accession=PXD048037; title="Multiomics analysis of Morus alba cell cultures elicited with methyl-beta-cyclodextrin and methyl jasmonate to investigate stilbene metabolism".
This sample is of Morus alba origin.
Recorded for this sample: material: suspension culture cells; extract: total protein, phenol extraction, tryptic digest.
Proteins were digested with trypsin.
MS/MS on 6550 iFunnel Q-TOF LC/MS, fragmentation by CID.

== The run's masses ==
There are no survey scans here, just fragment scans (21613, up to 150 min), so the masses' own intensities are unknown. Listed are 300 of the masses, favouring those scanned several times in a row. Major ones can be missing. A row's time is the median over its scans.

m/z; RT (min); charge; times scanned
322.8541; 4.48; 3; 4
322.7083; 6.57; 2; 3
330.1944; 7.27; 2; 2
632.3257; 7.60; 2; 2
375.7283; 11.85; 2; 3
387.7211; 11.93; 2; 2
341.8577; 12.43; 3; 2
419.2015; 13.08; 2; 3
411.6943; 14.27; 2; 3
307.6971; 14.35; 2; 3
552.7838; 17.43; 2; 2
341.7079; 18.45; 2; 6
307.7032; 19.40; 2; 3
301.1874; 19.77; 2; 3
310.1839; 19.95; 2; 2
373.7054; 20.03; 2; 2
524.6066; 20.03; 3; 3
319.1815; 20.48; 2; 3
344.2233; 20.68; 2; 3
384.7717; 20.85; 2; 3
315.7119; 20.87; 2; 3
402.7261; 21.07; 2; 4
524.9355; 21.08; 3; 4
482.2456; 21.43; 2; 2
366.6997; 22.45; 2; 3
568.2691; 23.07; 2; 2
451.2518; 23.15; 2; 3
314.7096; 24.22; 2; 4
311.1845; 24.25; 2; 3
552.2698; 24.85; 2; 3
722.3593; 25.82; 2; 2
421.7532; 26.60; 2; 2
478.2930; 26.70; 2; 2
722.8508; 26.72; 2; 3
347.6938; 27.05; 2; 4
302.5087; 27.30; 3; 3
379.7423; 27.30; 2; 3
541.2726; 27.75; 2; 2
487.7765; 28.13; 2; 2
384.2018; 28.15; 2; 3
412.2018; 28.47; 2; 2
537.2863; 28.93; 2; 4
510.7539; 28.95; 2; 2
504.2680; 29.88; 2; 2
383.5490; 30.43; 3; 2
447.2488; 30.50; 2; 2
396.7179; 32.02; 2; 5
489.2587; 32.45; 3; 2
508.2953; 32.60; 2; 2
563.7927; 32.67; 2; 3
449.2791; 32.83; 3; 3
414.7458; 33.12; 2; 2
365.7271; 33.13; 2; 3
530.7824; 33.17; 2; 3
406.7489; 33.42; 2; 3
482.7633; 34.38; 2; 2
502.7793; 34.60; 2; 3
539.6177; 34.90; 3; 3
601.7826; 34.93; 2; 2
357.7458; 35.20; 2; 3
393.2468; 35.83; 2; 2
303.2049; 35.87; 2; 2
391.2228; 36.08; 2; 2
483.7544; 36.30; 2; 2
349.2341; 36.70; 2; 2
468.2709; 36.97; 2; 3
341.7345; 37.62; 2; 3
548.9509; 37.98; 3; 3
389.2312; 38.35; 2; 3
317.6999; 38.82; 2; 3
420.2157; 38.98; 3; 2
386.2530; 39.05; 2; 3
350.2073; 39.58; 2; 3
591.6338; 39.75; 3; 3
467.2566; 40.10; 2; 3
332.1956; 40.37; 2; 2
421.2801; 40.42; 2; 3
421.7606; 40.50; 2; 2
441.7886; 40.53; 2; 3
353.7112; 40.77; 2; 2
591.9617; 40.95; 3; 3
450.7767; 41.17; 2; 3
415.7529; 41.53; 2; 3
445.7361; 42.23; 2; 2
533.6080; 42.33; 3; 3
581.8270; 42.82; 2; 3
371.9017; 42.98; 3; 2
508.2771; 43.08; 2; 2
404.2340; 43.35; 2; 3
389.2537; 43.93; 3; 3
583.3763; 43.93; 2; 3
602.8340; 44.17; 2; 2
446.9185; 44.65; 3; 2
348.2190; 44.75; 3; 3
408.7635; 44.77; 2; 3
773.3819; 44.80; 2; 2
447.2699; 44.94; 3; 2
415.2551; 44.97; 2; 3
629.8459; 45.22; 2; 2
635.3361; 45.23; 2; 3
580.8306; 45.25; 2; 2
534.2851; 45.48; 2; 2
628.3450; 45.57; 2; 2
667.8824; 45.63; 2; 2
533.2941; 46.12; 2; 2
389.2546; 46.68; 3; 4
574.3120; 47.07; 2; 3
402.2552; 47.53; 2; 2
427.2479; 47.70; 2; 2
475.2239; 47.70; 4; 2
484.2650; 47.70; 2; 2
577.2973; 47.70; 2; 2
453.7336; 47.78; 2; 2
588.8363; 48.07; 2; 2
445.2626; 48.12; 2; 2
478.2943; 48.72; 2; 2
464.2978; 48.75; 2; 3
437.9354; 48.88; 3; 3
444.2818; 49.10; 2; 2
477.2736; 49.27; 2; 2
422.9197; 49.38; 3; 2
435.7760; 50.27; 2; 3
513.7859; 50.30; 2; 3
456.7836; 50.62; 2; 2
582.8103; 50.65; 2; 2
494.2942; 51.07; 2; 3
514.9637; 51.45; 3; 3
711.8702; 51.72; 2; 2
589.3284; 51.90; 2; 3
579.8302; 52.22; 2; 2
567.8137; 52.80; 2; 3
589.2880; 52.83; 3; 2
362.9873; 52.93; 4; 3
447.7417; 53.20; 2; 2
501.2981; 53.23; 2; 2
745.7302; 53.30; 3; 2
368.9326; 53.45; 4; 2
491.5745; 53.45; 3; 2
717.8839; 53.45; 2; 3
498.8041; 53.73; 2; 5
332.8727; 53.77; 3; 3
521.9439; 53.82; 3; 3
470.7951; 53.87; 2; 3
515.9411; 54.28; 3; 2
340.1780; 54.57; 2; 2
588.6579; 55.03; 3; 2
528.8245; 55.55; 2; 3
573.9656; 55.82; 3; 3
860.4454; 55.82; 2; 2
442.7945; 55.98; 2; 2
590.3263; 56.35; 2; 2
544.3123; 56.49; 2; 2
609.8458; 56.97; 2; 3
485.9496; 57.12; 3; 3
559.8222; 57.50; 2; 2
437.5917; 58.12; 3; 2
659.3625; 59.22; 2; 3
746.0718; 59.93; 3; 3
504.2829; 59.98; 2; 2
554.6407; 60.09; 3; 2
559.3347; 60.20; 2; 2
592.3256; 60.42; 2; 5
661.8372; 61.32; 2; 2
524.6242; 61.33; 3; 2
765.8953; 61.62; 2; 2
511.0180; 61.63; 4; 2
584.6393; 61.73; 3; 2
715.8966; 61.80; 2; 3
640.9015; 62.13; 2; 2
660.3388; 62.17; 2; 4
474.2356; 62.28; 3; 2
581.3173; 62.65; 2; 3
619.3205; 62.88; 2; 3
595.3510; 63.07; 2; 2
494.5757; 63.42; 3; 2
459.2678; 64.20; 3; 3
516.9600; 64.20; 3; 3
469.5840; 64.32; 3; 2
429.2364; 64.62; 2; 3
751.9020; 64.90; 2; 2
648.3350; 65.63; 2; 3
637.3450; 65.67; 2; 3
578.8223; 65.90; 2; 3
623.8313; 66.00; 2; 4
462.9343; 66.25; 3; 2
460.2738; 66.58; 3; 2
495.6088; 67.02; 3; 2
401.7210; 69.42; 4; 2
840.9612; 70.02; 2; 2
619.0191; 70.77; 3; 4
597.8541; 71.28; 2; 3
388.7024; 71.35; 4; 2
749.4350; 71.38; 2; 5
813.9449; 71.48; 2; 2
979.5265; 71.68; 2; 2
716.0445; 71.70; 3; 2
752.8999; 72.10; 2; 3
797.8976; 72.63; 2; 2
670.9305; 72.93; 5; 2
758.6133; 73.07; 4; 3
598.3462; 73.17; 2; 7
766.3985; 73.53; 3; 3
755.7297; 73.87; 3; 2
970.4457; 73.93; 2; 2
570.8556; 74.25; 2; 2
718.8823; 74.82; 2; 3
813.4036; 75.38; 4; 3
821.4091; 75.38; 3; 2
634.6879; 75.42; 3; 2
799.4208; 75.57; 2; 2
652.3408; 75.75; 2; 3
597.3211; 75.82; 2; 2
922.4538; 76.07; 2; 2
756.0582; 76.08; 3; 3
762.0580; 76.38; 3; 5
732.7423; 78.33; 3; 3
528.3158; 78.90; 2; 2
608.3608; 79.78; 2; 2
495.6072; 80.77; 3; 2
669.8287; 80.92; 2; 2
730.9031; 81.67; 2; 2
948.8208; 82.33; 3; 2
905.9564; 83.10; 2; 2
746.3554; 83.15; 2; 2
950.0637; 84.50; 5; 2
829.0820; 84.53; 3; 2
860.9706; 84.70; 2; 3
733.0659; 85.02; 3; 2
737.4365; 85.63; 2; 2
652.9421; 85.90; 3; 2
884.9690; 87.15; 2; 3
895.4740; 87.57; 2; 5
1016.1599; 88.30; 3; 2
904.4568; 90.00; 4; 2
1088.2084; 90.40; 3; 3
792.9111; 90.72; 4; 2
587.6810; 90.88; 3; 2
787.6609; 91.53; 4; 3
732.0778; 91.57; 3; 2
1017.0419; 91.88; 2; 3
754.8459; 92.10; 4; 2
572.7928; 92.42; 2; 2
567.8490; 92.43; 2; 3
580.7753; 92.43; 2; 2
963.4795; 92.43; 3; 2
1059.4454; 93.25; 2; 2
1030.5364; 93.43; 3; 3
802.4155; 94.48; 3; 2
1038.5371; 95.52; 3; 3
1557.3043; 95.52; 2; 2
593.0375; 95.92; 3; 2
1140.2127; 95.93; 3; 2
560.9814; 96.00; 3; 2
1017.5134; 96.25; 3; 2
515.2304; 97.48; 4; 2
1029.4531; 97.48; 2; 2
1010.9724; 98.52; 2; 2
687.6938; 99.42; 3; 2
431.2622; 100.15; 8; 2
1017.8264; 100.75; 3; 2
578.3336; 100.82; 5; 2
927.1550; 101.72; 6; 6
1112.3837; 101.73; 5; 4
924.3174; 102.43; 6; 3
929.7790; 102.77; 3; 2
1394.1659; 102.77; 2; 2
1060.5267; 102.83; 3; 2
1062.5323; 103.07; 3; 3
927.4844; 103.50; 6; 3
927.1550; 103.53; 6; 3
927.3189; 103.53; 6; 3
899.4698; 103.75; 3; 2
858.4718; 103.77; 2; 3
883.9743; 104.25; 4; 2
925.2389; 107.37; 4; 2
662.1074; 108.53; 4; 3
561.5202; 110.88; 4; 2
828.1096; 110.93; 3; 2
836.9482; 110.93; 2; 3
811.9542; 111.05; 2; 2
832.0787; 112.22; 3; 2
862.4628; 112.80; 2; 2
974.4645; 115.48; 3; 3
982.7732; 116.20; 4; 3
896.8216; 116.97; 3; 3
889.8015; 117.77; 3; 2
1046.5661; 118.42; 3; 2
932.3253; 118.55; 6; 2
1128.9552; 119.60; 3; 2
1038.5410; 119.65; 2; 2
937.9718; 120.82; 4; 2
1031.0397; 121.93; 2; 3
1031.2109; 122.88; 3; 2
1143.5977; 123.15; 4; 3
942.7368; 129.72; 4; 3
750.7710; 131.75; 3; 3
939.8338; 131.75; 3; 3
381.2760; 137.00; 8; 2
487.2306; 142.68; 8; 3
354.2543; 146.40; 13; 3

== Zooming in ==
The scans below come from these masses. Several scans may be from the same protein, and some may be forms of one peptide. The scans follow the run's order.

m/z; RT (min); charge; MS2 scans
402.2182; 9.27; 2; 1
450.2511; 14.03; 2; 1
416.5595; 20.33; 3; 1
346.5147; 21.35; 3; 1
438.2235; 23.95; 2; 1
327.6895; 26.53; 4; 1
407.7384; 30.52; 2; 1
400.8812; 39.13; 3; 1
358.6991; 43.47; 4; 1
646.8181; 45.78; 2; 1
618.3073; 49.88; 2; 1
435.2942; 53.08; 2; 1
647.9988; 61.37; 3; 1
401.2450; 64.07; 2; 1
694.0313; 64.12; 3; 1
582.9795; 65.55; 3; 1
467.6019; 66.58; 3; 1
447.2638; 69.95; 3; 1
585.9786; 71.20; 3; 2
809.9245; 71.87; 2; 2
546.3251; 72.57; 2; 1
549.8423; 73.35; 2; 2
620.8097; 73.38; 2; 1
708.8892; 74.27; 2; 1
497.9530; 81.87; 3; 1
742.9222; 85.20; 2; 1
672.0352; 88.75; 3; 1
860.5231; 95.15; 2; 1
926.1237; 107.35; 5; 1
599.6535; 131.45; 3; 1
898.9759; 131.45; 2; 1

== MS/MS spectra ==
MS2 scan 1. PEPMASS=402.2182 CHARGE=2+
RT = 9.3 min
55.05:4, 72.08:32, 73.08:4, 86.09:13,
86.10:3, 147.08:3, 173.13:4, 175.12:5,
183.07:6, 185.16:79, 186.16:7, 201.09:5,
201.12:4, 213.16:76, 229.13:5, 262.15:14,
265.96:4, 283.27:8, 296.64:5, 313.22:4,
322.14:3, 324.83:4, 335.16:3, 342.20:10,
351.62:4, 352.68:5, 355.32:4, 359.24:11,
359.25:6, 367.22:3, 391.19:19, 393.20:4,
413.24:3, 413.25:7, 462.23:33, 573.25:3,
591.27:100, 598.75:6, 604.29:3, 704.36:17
Interpreted peaks:
72.08 imm V
86.10 imm L/I
175.12 y1
185.16 a2
213.16 b2
262.15 y2
342.20 b3
352.68 y6²⁺
391.19 y3
413.24 b4
462.23 y4
573.25 y5-H2O
591.27 y5
704.36 y6
Likeliest peptide: VLEAESR
Probability correct: 0.99
Next best: nothing close
Source protein: peptidylprolyl isomerase (L484_015821, W9RDP0, Morus notabilis)

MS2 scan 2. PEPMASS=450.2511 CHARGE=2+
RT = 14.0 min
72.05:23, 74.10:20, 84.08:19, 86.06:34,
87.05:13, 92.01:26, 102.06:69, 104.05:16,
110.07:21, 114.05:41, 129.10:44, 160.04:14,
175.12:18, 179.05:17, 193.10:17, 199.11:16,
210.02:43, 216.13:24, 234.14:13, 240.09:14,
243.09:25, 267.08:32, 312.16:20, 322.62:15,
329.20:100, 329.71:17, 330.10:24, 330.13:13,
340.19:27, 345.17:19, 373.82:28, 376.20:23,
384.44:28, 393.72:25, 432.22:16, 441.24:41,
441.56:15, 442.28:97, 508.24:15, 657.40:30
Interpreted peaks:
84.08 imm K-NH3
86.06 a1
102.06 imm E
114.05 b1
175.12 y1
329.20 y6²⁺
330.13 b3
345.17 int. ESK
393.72 y7²⁺
441.24 parent-H2O²⁺
442.28 y4
657.40 y6
Likeliest peptide: [Acetyl]-AESKPGLR
Probability correct: 0.95
Next best: nothing close
Source protein: Single-stranded DNA binding protein Ssb-like OB fold domain-containing protein (L484_027775, W9RCR1, Morus notabilis)

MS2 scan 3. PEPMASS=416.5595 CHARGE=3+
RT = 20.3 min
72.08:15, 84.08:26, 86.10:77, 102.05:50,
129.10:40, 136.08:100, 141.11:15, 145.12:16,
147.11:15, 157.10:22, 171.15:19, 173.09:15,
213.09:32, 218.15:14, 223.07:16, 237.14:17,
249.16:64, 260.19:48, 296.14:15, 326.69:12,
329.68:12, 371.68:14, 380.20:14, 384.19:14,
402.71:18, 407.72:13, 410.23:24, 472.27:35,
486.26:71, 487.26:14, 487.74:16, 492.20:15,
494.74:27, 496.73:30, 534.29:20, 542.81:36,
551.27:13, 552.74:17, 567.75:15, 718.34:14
Interpreted peaks:
86.10 imm L/I
102.05 imm E
129.10 y1-H2O
136.08 imm Y
147.11 y1
213.09 int. PD
249.16 a2
260.19 y2
472.27 y4
486.26 y8²⁺
494.74 b8²⁺
534.29 b4
542.81 y9²⁺
Likeliest peptide: YLKEQNPDIK
Probability correct: 0.99
Next best: nothing close
Source protein: Cysteine synthase (L484_006184, W9QVD8, Morus notabilis)

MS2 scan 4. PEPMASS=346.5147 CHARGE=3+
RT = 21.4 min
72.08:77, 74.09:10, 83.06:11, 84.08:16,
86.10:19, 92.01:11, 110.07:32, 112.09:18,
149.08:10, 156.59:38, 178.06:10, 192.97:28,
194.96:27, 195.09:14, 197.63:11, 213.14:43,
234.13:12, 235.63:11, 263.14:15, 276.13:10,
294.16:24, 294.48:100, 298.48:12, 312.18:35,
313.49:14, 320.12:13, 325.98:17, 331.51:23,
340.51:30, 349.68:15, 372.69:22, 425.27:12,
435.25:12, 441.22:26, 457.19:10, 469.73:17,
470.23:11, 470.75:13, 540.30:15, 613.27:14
Interpreted peaks:
72.08 imm V
86.10 imm L/I
110.07 imm H
213.14 y3²⁺
294.16 b3
294.48 y7³⁺
312.18 y2
320.12 int. GFD
340.51 parent-H2O³⁺
372.69 y6²⁺
425.27 y3
441.22 y7²⁺
469.73 y8²⁺
540.30 y4
613.27 b6
Likeliest peptide: VGHGFDLHR
Probability correct: 0.99
Next best: nothing close
Source protein: 2-C-methyl-D-erythritol 2,4-cyclodiphosphate synthase (L484_006708, W9SB94, Morus notabilis)

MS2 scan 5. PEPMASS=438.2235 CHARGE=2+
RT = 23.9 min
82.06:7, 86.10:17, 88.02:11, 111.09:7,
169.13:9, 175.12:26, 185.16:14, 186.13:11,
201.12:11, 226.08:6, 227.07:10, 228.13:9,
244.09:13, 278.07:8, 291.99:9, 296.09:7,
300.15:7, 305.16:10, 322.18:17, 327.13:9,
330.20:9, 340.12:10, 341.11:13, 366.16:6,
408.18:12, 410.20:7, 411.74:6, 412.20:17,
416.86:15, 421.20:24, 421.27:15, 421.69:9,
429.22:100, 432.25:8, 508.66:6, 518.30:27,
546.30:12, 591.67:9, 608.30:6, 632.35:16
Interpreted peaks:
175.12 y1
226.08 b2-H2O
227.07 b2-NH3
244.09 b2
305.16 y2-NH3
322.18 y2
327.13 int. DNP
341.11 b3-NH3
518.30 y4
632.35 y5
Likeliest peptide: QDNPVFR
Probability correct: 0.95
Next best: nothing close
Source protein: Proteasome subunit alpha type-6 (L484_008166, W9SHH6, Morus notabilis)

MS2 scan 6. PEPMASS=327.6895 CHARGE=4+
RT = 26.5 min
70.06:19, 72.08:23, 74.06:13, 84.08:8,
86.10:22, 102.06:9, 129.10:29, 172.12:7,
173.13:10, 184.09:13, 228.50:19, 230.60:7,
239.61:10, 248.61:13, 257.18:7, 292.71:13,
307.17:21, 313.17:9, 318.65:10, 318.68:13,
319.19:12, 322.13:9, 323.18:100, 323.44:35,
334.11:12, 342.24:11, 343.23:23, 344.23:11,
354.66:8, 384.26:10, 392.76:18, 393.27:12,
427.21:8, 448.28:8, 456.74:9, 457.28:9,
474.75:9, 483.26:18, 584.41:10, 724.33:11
Interpreted peaks:
70.06 imm P
72.08 imm V
86.10 imm L/I
102.06 imm E
129.10 y1-H2O
172.12 y3²⁺
228.50 y6³⁺
292.71 y5²⁺
323.18 parent-H2O⁴⁺
323.44 parent-NH3⁴⁺
342.24 y6²⁺
343.23 y3
384.26 y7-NH3²⁺
392.76 y7²⁺
448.28 y8-H2O²⁺
474.75 b9-NH3²⁺
483.26 b9²⁺
584.41 y5
724.33 b7
Likeliest peptide: AHGEETVKIPVK
Probability correct: 0.90
Next best: nothing close
Source protein: Late embryogenesis abundant protein Lea14-A (L484_020339, W9RF40, Morus notabilis)

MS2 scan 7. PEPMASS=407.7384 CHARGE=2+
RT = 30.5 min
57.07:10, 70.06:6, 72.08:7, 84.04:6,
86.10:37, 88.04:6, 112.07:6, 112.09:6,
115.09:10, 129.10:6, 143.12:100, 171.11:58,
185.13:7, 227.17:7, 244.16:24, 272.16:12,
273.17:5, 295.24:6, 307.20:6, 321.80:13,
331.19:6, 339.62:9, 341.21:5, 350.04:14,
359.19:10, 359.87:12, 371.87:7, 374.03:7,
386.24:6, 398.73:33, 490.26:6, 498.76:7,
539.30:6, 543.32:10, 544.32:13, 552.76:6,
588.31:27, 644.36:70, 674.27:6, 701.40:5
Interpreted peaks:
70.06 imm P
86.10 imm L/I
129.10 y1-H2O
143.12 a2
171.11 b2
244.16 y2
272.16 b3
398.73 parent-H2O²⁺
543.32 y5
644.36 y6
Likeliest peptide: GITGEIPK
Probability correct: 0.85
Next best: something else [0.15]
Source protein: DNA-damage-repair/toleration protein (L484_007962, W9R010, Morus notabilis)

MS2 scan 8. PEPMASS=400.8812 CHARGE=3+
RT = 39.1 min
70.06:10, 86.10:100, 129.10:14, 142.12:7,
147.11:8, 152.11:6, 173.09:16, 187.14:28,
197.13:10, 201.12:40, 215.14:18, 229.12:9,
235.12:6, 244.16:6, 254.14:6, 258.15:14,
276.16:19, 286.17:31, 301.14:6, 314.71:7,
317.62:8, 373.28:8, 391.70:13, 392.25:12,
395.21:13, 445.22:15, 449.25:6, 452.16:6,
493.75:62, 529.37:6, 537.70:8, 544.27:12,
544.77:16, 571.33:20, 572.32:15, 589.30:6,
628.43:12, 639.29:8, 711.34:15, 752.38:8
Interpreted peaks:
70.06 imm P
86.10 imm L/I
129.10 y1-H2O
147.11 y1
187.14 a2
197.13 b2-H2O
215.14 b2
235.12 int. PH
258.15 y2-H2O
276.16 y2
445.22 y7²⁺
449.25 b4
493.75 y8²⁺
544.27 y9²⁺
711.34 int. PHLFTD
752.38 y6
Likeliest peptide: ITPHLFTDEK
Probability correct: 0.99
Next best: nothing close
Source protein: Putative methionine--tRNA ligase (L484_011249, W9RLU8, Morus notabilis)

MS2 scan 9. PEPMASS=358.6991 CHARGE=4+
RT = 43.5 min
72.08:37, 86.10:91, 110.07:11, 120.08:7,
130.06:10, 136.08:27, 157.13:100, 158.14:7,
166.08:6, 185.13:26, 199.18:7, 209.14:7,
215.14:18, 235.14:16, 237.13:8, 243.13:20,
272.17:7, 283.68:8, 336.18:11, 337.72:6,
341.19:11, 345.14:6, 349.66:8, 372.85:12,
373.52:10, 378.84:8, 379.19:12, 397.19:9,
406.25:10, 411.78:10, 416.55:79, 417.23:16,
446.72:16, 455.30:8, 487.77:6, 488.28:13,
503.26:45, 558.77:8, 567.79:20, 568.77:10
Interpreted peaks:
72.08 imm V
86.10 imm L/I
110.07 imm H
157.13 a2
185.13 b2
215.14 int. LE-CO
237.13 int. VH
243.13 int. LE
397.19 y7²⁺
416.55 y11³⁺
446.72 y8²⁺
503.26 y9²⁺
558.77 y10-H2O²⁺
567.79 y10²⁺
Likeliest peptide: AILELVHSAEHGR
Probability correct: 0.90
Next best: nothing close
Source protein: 2-oxoadipate dioxygenase/decarboxylase (L484_021088, W9R1L8, Morus notabilis)

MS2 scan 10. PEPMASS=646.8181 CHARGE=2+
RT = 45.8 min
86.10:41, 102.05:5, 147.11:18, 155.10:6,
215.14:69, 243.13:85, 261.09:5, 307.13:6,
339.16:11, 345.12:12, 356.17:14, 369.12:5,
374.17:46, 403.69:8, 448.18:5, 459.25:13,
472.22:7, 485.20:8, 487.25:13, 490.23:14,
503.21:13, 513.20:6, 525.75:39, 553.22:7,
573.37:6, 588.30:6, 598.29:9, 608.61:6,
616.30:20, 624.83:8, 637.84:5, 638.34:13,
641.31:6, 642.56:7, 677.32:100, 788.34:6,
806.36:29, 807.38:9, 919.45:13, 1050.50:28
Interpreted peaks:
86.10 imm L/I
102.05 imm E
147.11 y1
215.14 a2
243.13 b2
261.09 int. EM
345.12 int. PC[Carbamidomethyl]S
374.17 b3
403.69 y7²⁺
487.25 b4
503.21 int. EMLE
525.75 y9²⁺
598.29 b5-H2O
616.30 b5
677.32 y6
806.36 y7
919.45 y8
1050.50 y9
Likeliest peptide: LEMLEPC[Carbamidomethyl]SSVK
Probability correct: 0.98
Next best: nothing close
Source protein: Cysteine synthase (L484_006184, W9QVD8, Morus notabilis)

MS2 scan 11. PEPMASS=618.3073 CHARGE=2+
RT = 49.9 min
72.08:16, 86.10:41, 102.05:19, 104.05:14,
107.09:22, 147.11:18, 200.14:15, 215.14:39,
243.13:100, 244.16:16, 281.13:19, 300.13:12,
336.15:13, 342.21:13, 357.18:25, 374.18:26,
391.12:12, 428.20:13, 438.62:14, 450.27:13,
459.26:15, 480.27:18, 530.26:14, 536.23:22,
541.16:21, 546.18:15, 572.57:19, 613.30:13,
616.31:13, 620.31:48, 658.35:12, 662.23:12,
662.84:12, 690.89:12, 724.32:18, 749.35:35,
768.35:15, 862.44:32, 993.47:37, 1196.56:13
Compared with scan 10, this peptide measures about 57.02 Da lighter. Recurring here: scan 10's b2, b3, b5 and y1. Shifted by that mass: scan 10's y6 to 620.31, y7 to 749.35, y8 to 862.44, y9 to 993.47.
Interpreted peaks:
72.08 imm V
86.10 imm L/I
104.05 imm M
147.11 y1
215.14 a2
243.13 b2
374.18 b3
616.31 b5
620.31 y6
749.35 y7
862.44 y8
993.47 y9
Likeliest peptide: LEMLEPCSSVK
Probability correct: 0.99
Next best: nothing close
Source protein: Cysteine synthase (L484_006184, W9QVD8, Morus notabilis)

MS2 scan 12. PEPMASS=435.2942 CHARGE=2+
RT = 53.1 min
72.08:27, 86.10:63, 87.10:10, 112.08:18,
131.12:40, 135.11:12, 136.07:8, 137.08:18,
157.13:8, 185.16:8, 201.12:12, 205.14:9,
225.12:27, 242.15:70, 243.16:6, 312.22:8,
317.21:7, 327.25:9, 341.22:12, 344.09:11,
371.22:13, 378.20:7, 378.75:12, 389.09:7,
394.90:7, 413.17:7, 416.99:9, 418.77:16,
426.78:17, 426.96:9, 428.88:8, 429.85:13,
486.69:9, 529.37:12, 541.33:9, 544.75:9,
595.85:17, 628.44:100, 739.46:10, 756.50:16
Interpreted peaks:
72.08 imm V
86.10 imm L/I
225.12 b2-NH3
242.15 b2
317.21 y3
341.22 b3
378.75 y7²⁺
426.78 parent-NH3²⁺
529.37 y5
628.44 y6
739.46 y7-NH3
756.50 y7
Likeliest peptide: LQVIVLGK
Probability correct: 0.95
Next best: nothing close
Source protein: a variant or close relative of ADP/ATP translocase (L484_015275, W9RQZ1, Morus notabilis)

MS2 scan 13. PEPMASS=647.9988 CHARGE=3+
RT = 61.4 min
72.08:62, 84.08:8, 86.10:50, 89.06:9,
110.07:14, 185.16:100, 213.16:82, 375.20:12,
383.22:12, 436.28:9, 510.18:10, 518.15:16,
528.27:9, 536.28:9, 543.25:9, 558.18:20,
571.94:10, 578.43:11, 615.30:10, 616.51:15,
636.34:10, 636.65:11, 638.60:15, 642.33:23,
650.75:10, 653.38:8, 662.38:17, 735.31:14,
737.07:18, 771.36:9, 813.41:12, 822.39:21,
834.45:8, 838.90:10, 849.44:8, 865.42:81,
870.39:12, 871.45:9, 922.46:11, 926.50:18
Interpreted peaks:
72.08 imm V
86.10 imm L/I
110.07 imm H
185.16 a2
213.16 b2
528.27 y9²⁺
642.33 y11²⁺
771.36 y13²⁺
865.42 y15²⁺
926.50 y8
Likeliest peptide: VLSTEEIDEHLTAISER
Probability correct: 0.90
Next best: nothing close
Source protein: Proteasome subunit alpha type-6 (L484_008166, W9SHH6, Morus notabilis)

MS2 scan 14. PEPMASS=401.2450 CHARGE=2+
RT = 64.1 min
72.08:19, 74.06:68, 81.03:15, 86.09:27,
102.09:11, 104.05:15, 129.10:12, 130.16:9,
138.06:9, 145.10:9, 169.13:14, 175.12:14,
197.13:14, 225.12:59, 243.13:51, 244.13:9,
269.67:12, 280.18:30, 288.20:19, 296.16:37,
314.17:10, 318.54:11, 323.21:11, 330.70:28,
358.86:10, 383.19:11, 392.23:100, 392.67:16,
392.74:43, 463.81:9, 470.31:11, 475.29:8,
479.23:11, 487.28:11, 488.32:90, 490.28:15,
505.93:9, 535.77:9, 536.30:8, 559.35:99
Interpreted peaks:
74.06 imm T
86.09 imm L/I
175.12 y1
225.12 b2-H2O
243.13 b2
288.20 y2
296.16 b3-H2O
314.17 b3
330.70 y6²⁺
383.19 b4-H2O
392.23 parent-H2O²⁺
470.31 y4-H2O
488.32 y4
559.35 y5
Likeliest peptide: [Formyl]-ITASLLR
Probability correct: 0.85
Next best: something else [0.15]
Source protein: Peroxidase (L484_018475, W9SE23, Morus notabilis)

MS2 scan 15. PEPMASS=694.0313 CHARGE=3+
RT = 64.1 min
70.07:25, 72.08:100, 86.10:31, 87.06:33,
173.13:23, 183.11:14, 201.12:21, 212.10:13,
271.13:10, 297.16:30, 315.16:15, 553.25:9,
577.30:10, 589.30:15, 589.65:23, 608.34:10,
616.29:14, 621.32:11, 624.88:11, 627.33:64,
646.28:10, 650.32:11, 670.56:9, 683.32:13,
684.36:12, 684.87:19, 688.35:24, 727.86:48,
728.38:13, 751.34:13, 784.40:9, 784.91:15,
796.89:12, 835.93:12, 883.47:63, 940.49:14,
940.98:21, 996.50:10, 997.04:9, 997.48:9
Interpreted peaks:
70.07 imm P
72.08 imm V
86.10 imm L/I
87.06 imm N
173.13 a2
183.11 b2-H2O
201.12 b2
212.10 int. NP
297.16 b3-H2O
315.16 b3
577.30 y5
589.30 y16³⁺
608.34 b6-H2O
627.33 y11-NH3²⁺
684.36 y12²⁺
684.87 y12²⁺ iso1
688.35 parent-NH3³⁺
727.86 y13²⁺
784.40 y14²⁺
883.47 y16²⁺
940.49 y17²⁺
940.98 y17²⁺ iso1
Likeliest peptide: VTNPTLSPSHLQDLPGFTR
Probability correct: 0.90
Next best: nothing close
Source protein: Cupin type-2 domain-containing protein (L484_023398, W9SG45, Morus notabilis)

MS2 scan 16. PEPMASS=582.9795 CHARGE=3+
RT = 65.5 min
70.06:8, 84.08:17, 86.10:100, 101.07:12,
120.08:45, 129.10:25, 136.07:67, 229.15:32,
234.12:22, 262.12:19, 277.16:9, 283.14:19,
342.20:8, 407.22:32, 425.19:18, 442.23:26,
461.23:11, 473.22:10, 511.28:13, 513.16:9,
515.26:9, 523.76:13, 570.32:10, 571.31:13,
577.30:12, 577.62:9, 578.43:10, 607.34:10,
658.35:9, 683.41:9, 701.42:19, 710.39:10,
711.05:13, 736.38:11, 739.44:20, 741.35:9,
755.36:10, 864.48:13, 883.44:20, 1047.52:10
Interpreted peaks:
70.06 imm P
84.08 imm K-NH3
86.10 imm L/I
120.08 imm F
129.10 y1-H2O
136.07 imm Y
342.20 b7-H2O²⁺
407.22 y3
442.23 y7²⁺
523.76 y8²⁺
570.32 b6-H2O
577.30 parent-NH3³⁺
607.34 y5
736.38 y6
864.48 b8
883.44 y7
Likeliest peptide: KISATSIYFESLPYK
Probability correct: 0.90
Next best: nothing close
Source protein: Serine hydroxymethyltransferase (L484_026837, W9RUJ2, Morus notabilis)

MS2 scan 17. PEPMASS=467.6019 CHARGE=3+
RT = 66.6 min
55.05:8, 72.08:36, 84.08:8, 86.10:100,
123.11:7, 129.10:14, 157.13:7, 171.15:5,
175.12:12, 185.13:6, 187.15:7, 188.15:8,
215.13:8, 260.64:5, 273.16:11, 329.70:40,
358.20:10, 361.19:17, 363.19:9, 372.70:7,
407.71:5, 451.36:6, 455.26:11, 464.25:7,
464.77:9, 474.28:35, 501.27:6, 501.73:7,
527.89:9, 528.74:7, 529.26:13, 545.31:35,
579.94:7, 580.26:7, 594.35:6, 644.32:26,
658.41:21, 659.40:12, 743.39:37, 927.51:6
Interpreted peaks: no assignments
Likeliest peptide: no reliable match

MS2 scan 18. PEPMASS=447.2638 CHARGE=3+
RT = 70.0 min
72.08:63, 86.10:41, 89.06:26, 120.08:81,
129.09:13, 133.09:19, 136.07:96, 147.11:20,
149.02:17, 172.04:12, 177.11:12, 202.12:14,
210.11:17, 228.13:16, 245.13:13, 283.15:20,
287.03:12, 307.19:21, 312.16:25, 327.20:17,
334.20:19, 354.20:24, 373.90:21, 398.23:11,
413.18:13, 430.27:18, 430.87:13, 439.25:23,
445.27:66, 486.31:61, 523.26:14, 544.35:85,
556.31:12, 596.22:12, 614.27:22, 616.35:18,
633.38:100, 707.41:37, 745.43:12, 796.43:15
Interpreted peaks:
72.08 imm V
86.10 imm L/I
120.08 imm F
136.07 imm Y
147.11 y1
228.13 int. NL
354.20 y6²⁺
439.25 b7-H2O²⁺
445.27 y4
486.31 b4
544.35 y5
616.35 b5-NH3
633.38 b5
707.41 y6
796.43 b6
Likeliest peptide: KPLFFYVNLAK
Probability correct: 0.99
Next best: nothing close
Source protein: DNA/RNA-binding protein Alba-like domain-containing protein (L484_022390, W9QSY7, Morus notabilis)

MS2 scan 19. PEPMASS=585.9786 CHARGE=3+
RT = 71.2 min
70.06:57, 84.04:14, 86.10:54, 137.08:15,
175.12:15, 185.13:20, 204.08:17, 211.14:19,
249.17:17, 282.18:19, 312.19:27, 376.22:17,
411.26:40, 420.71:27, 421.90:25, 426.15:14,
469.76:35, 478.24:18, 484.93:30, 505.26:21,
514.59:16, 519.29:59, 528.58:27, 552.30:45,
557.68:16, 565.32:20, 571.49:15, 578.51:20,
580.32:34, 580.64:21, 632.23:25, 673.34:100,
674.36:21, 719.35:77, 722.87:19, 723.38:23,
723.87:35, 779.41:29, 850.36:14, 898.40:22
Interpreted peaks:
70.06 imm P
86.10 imm L/I
175.12 y1
211.14 int. PL
312.19 b3
376.22 int. LVY
411.26 b4
469.76 b8²⁺
478.24 y9²⁺
505.26 y5
519.29 b9²⁺
552.30 y15³⁺
673.34 y12²⁺
719.35 y7
722.87 y13²⁺
779.41 y14²⁺
Likeliest peptide: TPLVYLNHVVDGCVAR
Probability correct: 0.99
Next best: nothing close
Source protein: Cysteine synthase (L484_006184, W9QVD8, Morus notabilis)

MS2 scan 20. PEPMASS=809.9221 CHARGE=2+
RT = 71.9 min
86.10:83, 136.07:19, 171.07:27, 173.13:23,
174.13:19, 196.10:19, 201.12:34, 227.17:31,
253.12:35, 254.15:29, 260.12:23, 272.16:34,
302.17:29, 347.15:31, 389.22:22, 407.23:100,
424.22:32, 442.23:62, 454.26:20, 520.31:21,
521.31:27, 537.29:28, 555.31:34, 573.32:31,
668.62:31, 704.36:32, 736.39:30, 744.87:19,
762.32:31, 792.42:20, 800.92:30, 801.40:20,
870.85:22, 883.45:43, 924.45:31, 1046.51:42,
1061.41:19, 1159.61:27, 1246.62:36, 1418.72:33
Compared with scan 16, the neutral mass is about 128.09 Da lighter. The peaks in common include scan 16's y3 and y7²⁺. Moved by the same mass: that scan's b8 to 736.39 (b7 here).
Interpreted peaks:
86.10 imm L/I
173.13 a2
201.12 b2
254.15 b3-H2O
260.12 int. SAT
272.16 b3
302.17 int. TSI
389.22 y3-H2O
407.23 y3
442.23 y7²⁺
520.31 y4
555.31 b6-H2O
573.32 b6
736.39 b7
744.87 y13-NH3²⁺
800.92 parent-H2O²⁺
801.40 parent-NH3²⁺
883.45 b8
1046.51 y8
1159.61 y9
1246.62 y10
1418.72 y12
Likeliest peptide: ISATSIYFESLPYK
Probability correct: 0.99
Next best: nothing close
Source protein: Serine hydroxymethyltransferase (L484_026837, W9RUJ2, Morus notabilis)

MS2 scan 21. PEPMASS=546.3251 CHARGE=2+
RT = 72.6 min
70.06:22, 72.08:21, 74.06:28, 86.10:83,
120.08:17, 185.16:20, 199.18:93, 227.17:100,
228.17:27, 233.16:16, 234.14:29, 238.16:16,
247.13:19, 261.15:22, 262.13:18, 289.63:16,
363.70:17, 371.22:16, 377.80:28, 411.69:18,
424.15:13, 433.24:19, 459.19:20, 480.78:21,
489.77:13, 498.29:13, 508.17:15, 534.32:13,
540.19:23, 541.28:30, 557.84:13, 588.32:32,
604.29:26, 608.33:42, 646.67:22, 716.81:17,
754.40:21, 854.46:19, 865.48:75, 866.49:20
Interpreted peaks:
86.10 imm L/I
120.08 imm F
199.18 a2
227.17 b2
234.14 y2
433.24 y9²⁺
480.78 y10-H2O²⁺
865.48 y9
Likeliest peptide: LLGSLGGIFSK
Probability correct: 0.90
Next best: nothing close
Source protein: SNAP25-like protein (L484_015252, W9RUV3, Morus notabilis)

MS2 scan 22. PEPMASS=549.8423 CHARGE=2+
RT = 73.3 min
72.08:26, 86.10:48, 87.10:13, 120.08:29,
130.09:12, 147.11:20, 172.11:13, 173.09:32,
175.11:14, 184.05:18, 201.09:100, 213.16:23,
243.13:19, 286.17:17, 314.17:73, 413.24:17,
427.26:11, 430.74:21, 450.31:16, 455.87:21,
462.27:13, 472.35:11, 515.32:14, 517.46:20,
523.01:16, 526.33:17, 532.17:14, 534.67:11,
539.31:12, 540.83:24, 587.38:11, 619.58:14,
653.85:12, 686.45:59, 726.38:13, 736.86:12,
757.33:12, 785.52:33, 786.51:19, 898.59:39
Interpreted peaks:
72.08 imm V
86.10 imm L/I
130.09 y1-NH3
147.11 y1
173.09 a2
201.09 b2
213.16 int. LV
243.13 int. EL
286.17 a3
314.17 b3
413.24 b4
472.35 y4
540.83 parent-H2O²⁺
587.38 y5
686.45 y6
785.52 y7
898.59 y8
Likeliest peptide: AELVVDVLIK
Probability correct: 0.99
Next best: nothing close
Source protein: Late embryogenesis abundant protein Lea14-A (L484_020339, W9RF40, Morus notabilis)

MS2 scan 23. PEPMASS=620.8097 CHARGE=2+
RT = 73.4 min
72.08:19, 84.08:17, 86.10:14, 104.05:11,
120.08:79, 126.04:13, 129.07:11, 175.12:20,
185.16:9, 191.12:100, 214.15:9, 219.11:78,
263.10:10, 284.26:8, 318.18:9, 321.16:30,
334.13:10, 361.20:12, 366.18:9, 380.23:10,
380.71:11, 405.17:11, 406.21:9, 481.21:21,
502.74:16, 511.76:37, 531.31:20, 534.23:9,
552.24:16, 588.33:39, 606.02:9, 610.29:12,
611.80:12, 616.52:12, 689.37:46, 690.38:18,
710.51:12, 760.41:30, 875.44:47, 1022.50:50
Interpreted peaks:
86.10 imm L/I
120.08 imm F
175.12 y1
191.12 a2
219.11 b2
263.10 int. FD
361.20 y2
366.18 b3
380.71 y7²⁺
481.21 b4
502.74 y9-H2O²⁺
511.76 y9²⁺
531.31 y4
534.23 b5-H2O
552.24 b5
588.33 y5
611.80 parent-H2O²⁺
689.37 y6
760.41 y7
875.44 y8
1022.50 y9
Likeliest peptide: AFFDATGGLWR
Probability correct: 0.99
Next best: nothing close
Source protein: NAD(P)H dehydrogenase (quinone) (L484_004996, W9S6S3, Morus notabilis)

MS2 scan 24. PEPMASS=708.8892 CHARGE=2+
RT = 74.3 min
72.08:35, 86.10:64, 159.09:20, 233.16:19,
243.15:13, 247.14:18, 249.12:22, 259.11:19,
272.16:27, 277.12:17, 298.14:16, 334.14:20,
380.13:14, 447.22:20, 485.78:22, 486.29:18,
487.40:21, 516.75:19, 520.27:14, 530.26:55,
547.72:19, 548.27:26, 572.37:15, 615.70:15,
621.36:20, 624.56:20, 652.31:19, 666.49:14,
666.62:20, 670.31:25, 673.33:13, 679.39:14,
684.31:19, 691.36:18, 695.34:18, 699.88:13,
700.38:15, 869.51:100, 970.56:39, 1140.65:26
Interpreted peaks:
72.08 imm V
86.10 imm L/I
249.12 a2
259.11 b2-H2O
272.16 y3-NH3
277.12 b2
298.14 int. PEA
334.14 b3
447.22 b4
485.78 y10²⁺
520.27 a5
530.26 b5-H2O
548.27 b5
572.37 y6
699.88 parent-H2O²⁺
700.38 parent-NH3²⁺
869.51 y9
970.56 y10
1140.65 y12
Likeliest peptide: EFGITPEAVIAAAK
Probability correct: 0.90
Next best: nothing close
Source protein: transketolase (L484_025582, W9RGS5, Morus notabilis)

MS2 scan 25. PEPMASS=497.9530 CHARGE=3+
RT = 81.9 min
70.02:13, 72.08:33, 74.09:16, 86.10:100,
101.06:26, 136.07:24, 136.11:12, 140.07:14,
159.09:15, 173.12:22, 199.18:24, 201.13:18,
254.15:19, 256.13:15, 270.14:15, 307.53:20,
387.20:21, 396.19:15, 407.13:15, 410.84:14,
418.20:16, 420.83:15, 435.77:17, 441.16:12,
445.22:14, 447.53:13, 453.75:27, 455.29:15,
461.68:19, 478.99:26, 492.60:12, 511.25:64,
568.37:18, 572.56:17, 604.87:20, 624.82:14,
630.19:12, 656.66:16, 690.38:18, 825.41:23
Interpreted peaks:
72.08 imm V
86.10 imm L/I
136.07 imm Y
199.18 a2
256.13 y4²⁺
455.29 b4
511.25 y4
568.37 b5
624.82 y11-NH3²⁺
825.41 y7
Likeliest peptide: LLDLIVNSLYSNK
Probability correct: 0.90
Next best: nothing close
Source protein: Heat shock protein 90 (L484_020019, W9SBQ7, Morus notabilis)

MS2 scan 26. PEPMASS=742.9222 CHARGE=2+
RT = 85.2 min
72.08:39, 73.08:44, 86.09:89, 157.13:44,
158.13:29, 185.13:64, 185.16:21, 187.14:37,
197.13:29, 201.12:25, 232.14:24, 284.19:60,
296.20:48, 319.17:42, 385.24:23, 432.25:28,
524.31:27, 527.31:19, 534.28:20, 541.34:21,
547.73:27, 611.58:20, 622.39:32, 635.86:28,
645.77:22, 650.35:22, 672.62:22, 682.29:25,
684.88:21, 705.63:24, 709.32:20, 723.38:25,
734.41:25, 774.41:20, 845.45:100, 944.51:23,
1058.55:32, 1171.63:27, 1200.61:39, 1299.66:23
Interpreted peaks:
72.08 imm V
86.09 imm L/I
187.14 a2
197.13 b2-H2O
201.12 int. TV
232.14 y2
296.20 b3-H2O
319.17 y3
524.31 b5-NH3
541.34 b5
622.39 b6-H2O
635.86 y12²⁺
734.41 parent-NH3²⁺
774.41 y7
845.45 y8
944.51 y9
1058.55 y10
1171.63 y11
Likeliest peptide: LTVLNVADNLISGR
Probability correct: 0.90
Next best: nothing close
Source protein: DNA-damage-repair/toleration protein (L484_007962, W9R010, Morus notabilis)

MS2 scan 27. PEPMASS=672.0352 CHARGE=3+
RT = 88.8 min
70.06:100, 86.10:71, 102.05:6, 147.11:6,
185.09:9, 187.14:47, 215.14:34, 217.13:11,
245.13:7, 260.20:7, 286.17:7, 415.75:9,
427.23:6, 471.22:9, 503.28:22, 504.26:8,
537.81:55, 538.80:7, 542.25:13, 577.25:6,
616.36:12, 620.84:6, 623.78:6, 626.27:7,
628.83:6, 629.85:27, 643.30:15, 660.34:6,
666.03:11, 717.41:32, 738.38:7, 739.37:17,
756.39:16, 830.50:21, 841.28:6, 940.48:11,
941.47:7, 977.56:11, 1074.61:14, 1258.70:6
Interpreted peaks:
70.06 imm P
86.10 imm L/I
102.05 imm E
147.11 y1
185.09 int. PS
187.14 a2
215.14 b2
217.13 int. PF-CO
245.13 int. PF
260.20 y2
286.17 b3
415.75 y7²⁺
471.22 int. NENL
503.28 y4
537.81 y9²⁺
616.36 y5
620.84 y11-H2O²⁺
626.27 b6-NH3
629.85 y11²⁺
643.30 b6
666.03 parent-H2O³⁺
717.41 y6
738.38 b7-H2O
739.37 b7-NH3
756.39 b7
830.50 y7
940.48 b9
977.56 y8
1074.61 y9
1258.70 y11
Likeliest peptide: TLANENLPSPFLTLDQLK
Probability correct: 0.99
Next best: nothing close
Source protein: Peroxidase (L484_018475, W9SE23, Morus notabilis)

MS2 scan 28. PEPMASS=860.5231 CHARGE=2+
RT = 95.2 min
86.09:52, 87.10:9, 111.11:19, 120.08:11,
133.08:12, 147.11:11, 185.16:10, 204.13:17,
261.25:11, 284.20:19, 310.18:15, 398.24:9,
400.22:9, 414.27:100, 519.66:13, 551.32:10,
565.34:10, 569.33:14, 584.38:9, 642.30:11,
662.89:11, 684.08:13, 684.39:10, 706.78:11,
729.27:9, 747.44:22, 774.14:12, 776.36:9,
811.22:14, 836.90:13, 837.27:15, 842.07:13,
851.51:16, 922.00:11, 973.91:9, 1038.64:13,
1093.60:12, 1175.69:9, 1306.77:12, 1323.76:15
Interpreted peaks:
86.09 imm L/I
147.11 y1
204.13 y2
284.20 b3
414.27 y4
551.32 b6-H2O
569.33 b6
584.38 y6
747.44 y16²⁺
851.51 parent-H2O²⁺
1038.64 y11
1175.69 b13-H2O
1306.77 b14
1323.76 y14
Likeliest peptide: ILGLGDLGVQGIGIPIGK
Probability correct: 0.99
Next best: nothing close
Source protein: Malic enzyme (L484_006551, W9SLQ6, Morus notabilis)

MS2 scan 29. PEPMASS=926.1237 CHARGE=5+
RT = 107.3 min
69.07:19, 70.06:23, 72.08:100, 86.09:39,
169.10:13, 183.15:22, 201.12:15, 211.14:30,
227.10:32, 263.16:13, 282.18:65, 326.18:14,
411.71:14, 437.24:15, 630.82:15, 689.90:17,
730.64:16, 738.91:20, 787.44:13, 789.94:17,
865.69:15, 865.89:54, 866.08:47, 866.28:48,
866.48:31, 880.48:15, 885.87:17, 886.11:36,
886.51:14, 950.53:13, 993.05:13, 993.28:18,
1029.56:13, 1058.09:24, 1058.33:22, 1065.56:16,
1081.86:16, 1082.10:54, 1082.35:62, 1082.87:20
Interpreted peaks: no assignments
Likeliest peptide: not identified

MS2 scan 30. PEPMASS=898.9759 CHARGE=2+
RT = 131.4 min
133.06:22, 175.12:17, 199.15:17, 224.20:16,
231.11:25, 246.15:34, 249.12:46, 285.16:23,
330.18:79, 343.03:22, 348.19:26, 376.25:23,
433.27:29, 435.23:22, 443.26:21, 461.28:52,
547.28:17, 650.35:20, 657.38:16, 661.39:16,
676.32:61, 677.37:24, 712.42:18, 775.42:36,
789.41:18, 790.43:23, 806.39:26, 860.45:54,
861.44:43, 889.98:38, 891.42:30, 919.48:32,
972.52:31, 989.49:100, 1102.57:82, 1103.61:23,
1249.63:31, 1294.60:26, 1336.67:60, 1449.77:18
Interpreted peaks:
175.12 y1
231.11 b2-H2O
246.15 y2
249.12 b2
330.18 b3-H2O
348.19 b3
443.26 b4-H2O
461.28 b4
547.28 y5
676.32 y6
677.37 b6-H2O
789.41 y7
860.45 y8
889.98 parent-H2O²⁺
919.48 b8-H2O
989.49 y9
1102.57 y10
1103.61 b10-H2O
1249.63 y11
1336.67 y12
1449.77 y13
Likeliest peptide: FTVLSFLEALEDSVAR
Probability correct: 0.99
Next best: nothing close
Source protein: Proteasomal ubiquitin receptor ADRM1 (L484_008205, W9RVF6, Morus notabilis)

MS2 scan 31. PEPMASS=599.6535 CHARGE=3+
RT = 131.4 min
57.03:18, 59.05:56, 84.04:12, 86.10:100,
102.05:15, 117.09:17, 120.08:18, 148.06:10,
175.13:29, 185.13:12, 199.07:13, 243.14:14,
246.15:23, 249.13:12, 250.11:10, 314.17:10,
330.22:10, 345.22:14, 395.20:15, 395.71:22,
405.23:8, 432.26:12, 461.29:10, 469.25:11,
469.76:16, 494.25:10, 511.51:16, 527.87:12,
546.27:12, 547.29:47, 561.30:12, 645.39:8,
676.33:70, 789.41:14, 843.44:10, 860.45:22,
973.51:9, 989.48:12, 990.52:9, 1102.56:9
The same neutral mass as scan 30, in a different charge state and at about the same time. The peaks in common include that scan's b2, y2, y5, y6, y7, y8, y9 and y10.
Interpreted peaks:
86.10 imm L/I
120.08 imm F
185.13 int. AL
246.15 y2
249.13 b2
314.17 int. LEA
345.22 y3
395.20 y7²⁺
432.26 y4
547.29 y5
676.33 y6
789.41 y7
860.45 y8
989.48 y9
990.52 b9-H2O
1102.56 y10
Likeliest peptide: FTVLSFLEALEDSVAR
Probability correct: 0.99
Next best: nothing close
Source protein: Proteasomal ubiquitin receptor ADRM1 (L484_008205, W9RVF6, Morus notabilis)

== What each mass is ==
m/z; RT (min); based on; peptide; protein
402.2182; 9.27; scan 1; VLEAESR; peptidylprolyl isomerase (W9RDP0)
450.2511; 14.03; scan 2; [Acetyl]-AESKPGLR; Single-stranded DNA binding protein Ssb-like OB fold domain-containing protein (W9RCR1)
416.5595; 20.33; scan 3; YLKEQNPDIK; Cysteine synthase (W9QVD8)
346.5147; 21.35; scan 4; VGHGFDLHR; 2-C-methyl-D-erythritol 2,4-cyclodiphosphate synthase (W9SB94)
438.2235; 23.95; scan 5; QDNPVFR; Proteasome subunit alpha type-6 (W9SHH6)
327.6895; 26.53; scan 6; AHGEETVKIPVK; Late embryogenesis abundant protein Lea14-A (W9RF40)
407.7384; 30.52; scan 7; GITGEIPK; DNA-damage-repair/toleration protein (W9R010)
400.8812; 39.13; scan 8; ITPHLFTDEK; Putative methionine--tRNA ligase (W9RLU8)
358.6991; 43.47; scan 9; AILELVHSAEHGR; 2-oxoadipate dioxygenase/decarboxylase (W9R1L8)
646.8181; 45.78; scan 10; LEMLEPC[Carbamidomethyl]SSVK; Cysteine synthase (W9QVD8)
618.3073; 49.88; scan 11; LEMLEPCSSVK; Cysteine synthase (W9QVD8)
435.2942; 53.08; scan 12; LQVIVLGK; a variant or close relative of ADP/ATP translocase (W9RQZ1)
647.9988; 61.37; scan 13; VLSTEEIDEHLTAISER; Proteasome subunit alpha type-6 (W9SHH6)
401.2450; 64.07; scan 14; [Formyl]-ITASLLR; Peroxidase (W9SE23)
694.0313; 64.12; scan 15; VTNPTLSPSHLQDLPGFTR; Cupin type-2 domain-containing protein (W9SG45)
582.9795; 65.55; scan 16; KISATSIYFESLPYK; Serine hydroxymethyltransferase (W9RUJ2)
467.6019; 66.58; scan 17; unknown; -
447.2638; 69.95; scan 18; KPLFFYVNLAK; DNA/RNA-binding protein Alba-like domain-containing protein (W9QSY7)
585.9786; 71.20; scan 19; TPLVYLNHVVDGCVAR; Cysteine synthase (W9QVD8)
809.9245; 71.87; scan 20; ISATSIYFESLPYK; Serine hydroxymethyltransferase (W9RUJ2)
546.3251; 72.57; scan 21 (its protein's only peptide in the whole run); LLGSLGGIFSK; SNAP25-like protein (W9RUV3) (rests on one peptide)
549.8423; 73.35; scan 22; AELVVDVLIK; Late embryogenesis abundant protein Lea14-A (W9RF40)
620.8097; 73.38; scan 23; AFFDATGGLWR; NAD(P)H dehydrogenase (quinone) (W9S6S3)
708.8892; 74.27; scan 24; EFGITPEAVIAAAK; transketolase (W9RGS5)
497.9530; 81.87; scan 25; LLDLIVNSLYSNK; Heat shock protein 90 (W9SBQ7)
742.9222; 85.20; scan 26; LTVLNVADNLISGR; DNA-damage-repair/toleration protein (W9R010)
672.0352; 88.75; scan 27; TLANENLPSPFLTLDQLK; Peroxidase (W9SE23)
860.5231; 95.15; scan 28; ILGLGDLGVQGIGIPIGK; Malic enzyme (W9SLQ6)
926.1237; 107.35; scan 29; unknown; -
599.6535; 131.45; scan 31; FTVLSFLEALEDSVAR; Proteasomal ubiquitin receptor ADRM1 (W9RVF6)
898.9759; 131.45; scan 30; FTVLSFLEALEDSVAR; Proteasomal ubiquitin receptor ADRM1 (W9RVF6)

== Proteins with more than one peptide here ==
- Scans 3, 10, 11 and 19: 3 peptides of Cysteine synthase (L484_006184, W9QVD8, Morus notabilis). These scans cover residues 19-34, 39-49 and 195-204 of its 325 residues.
- Scans 5 and 13: 2 peptides of Proteasome subunit alpha type-6 (L484_008166, W9SHH6, Morus notabilis). These scans cover residues 275-298 of its 299 residues.
- Scans 6 and 22: 2 peptides of Late embryogenesis abundant protein Lea14-A (L484_020339, W9RF40, Morus notabilis). These scans cover residues 76-85 and 121-132 of its 367 residues.
- Scans 7 and 26: 2 peptides of DNA-damage-repair/toleration protein (L484_007962, W9R010, Morus notabilis). These scans cover residues 119-126 and 158-171 of its 367 residues.
- Scans 14 and 27: 2 peptides of Peroxidase (L484_018475, W9SE23, Morus notabilis). These scans cover residues 53-59 and 153-170 of its 339 residues.
- Scans 16 and 20: 2 peptides of Serine hydroxymethyltransferase (L484_026837, W9RUJ2, Morus notabilis). These scans cover residues 146-160 of its 471 residues.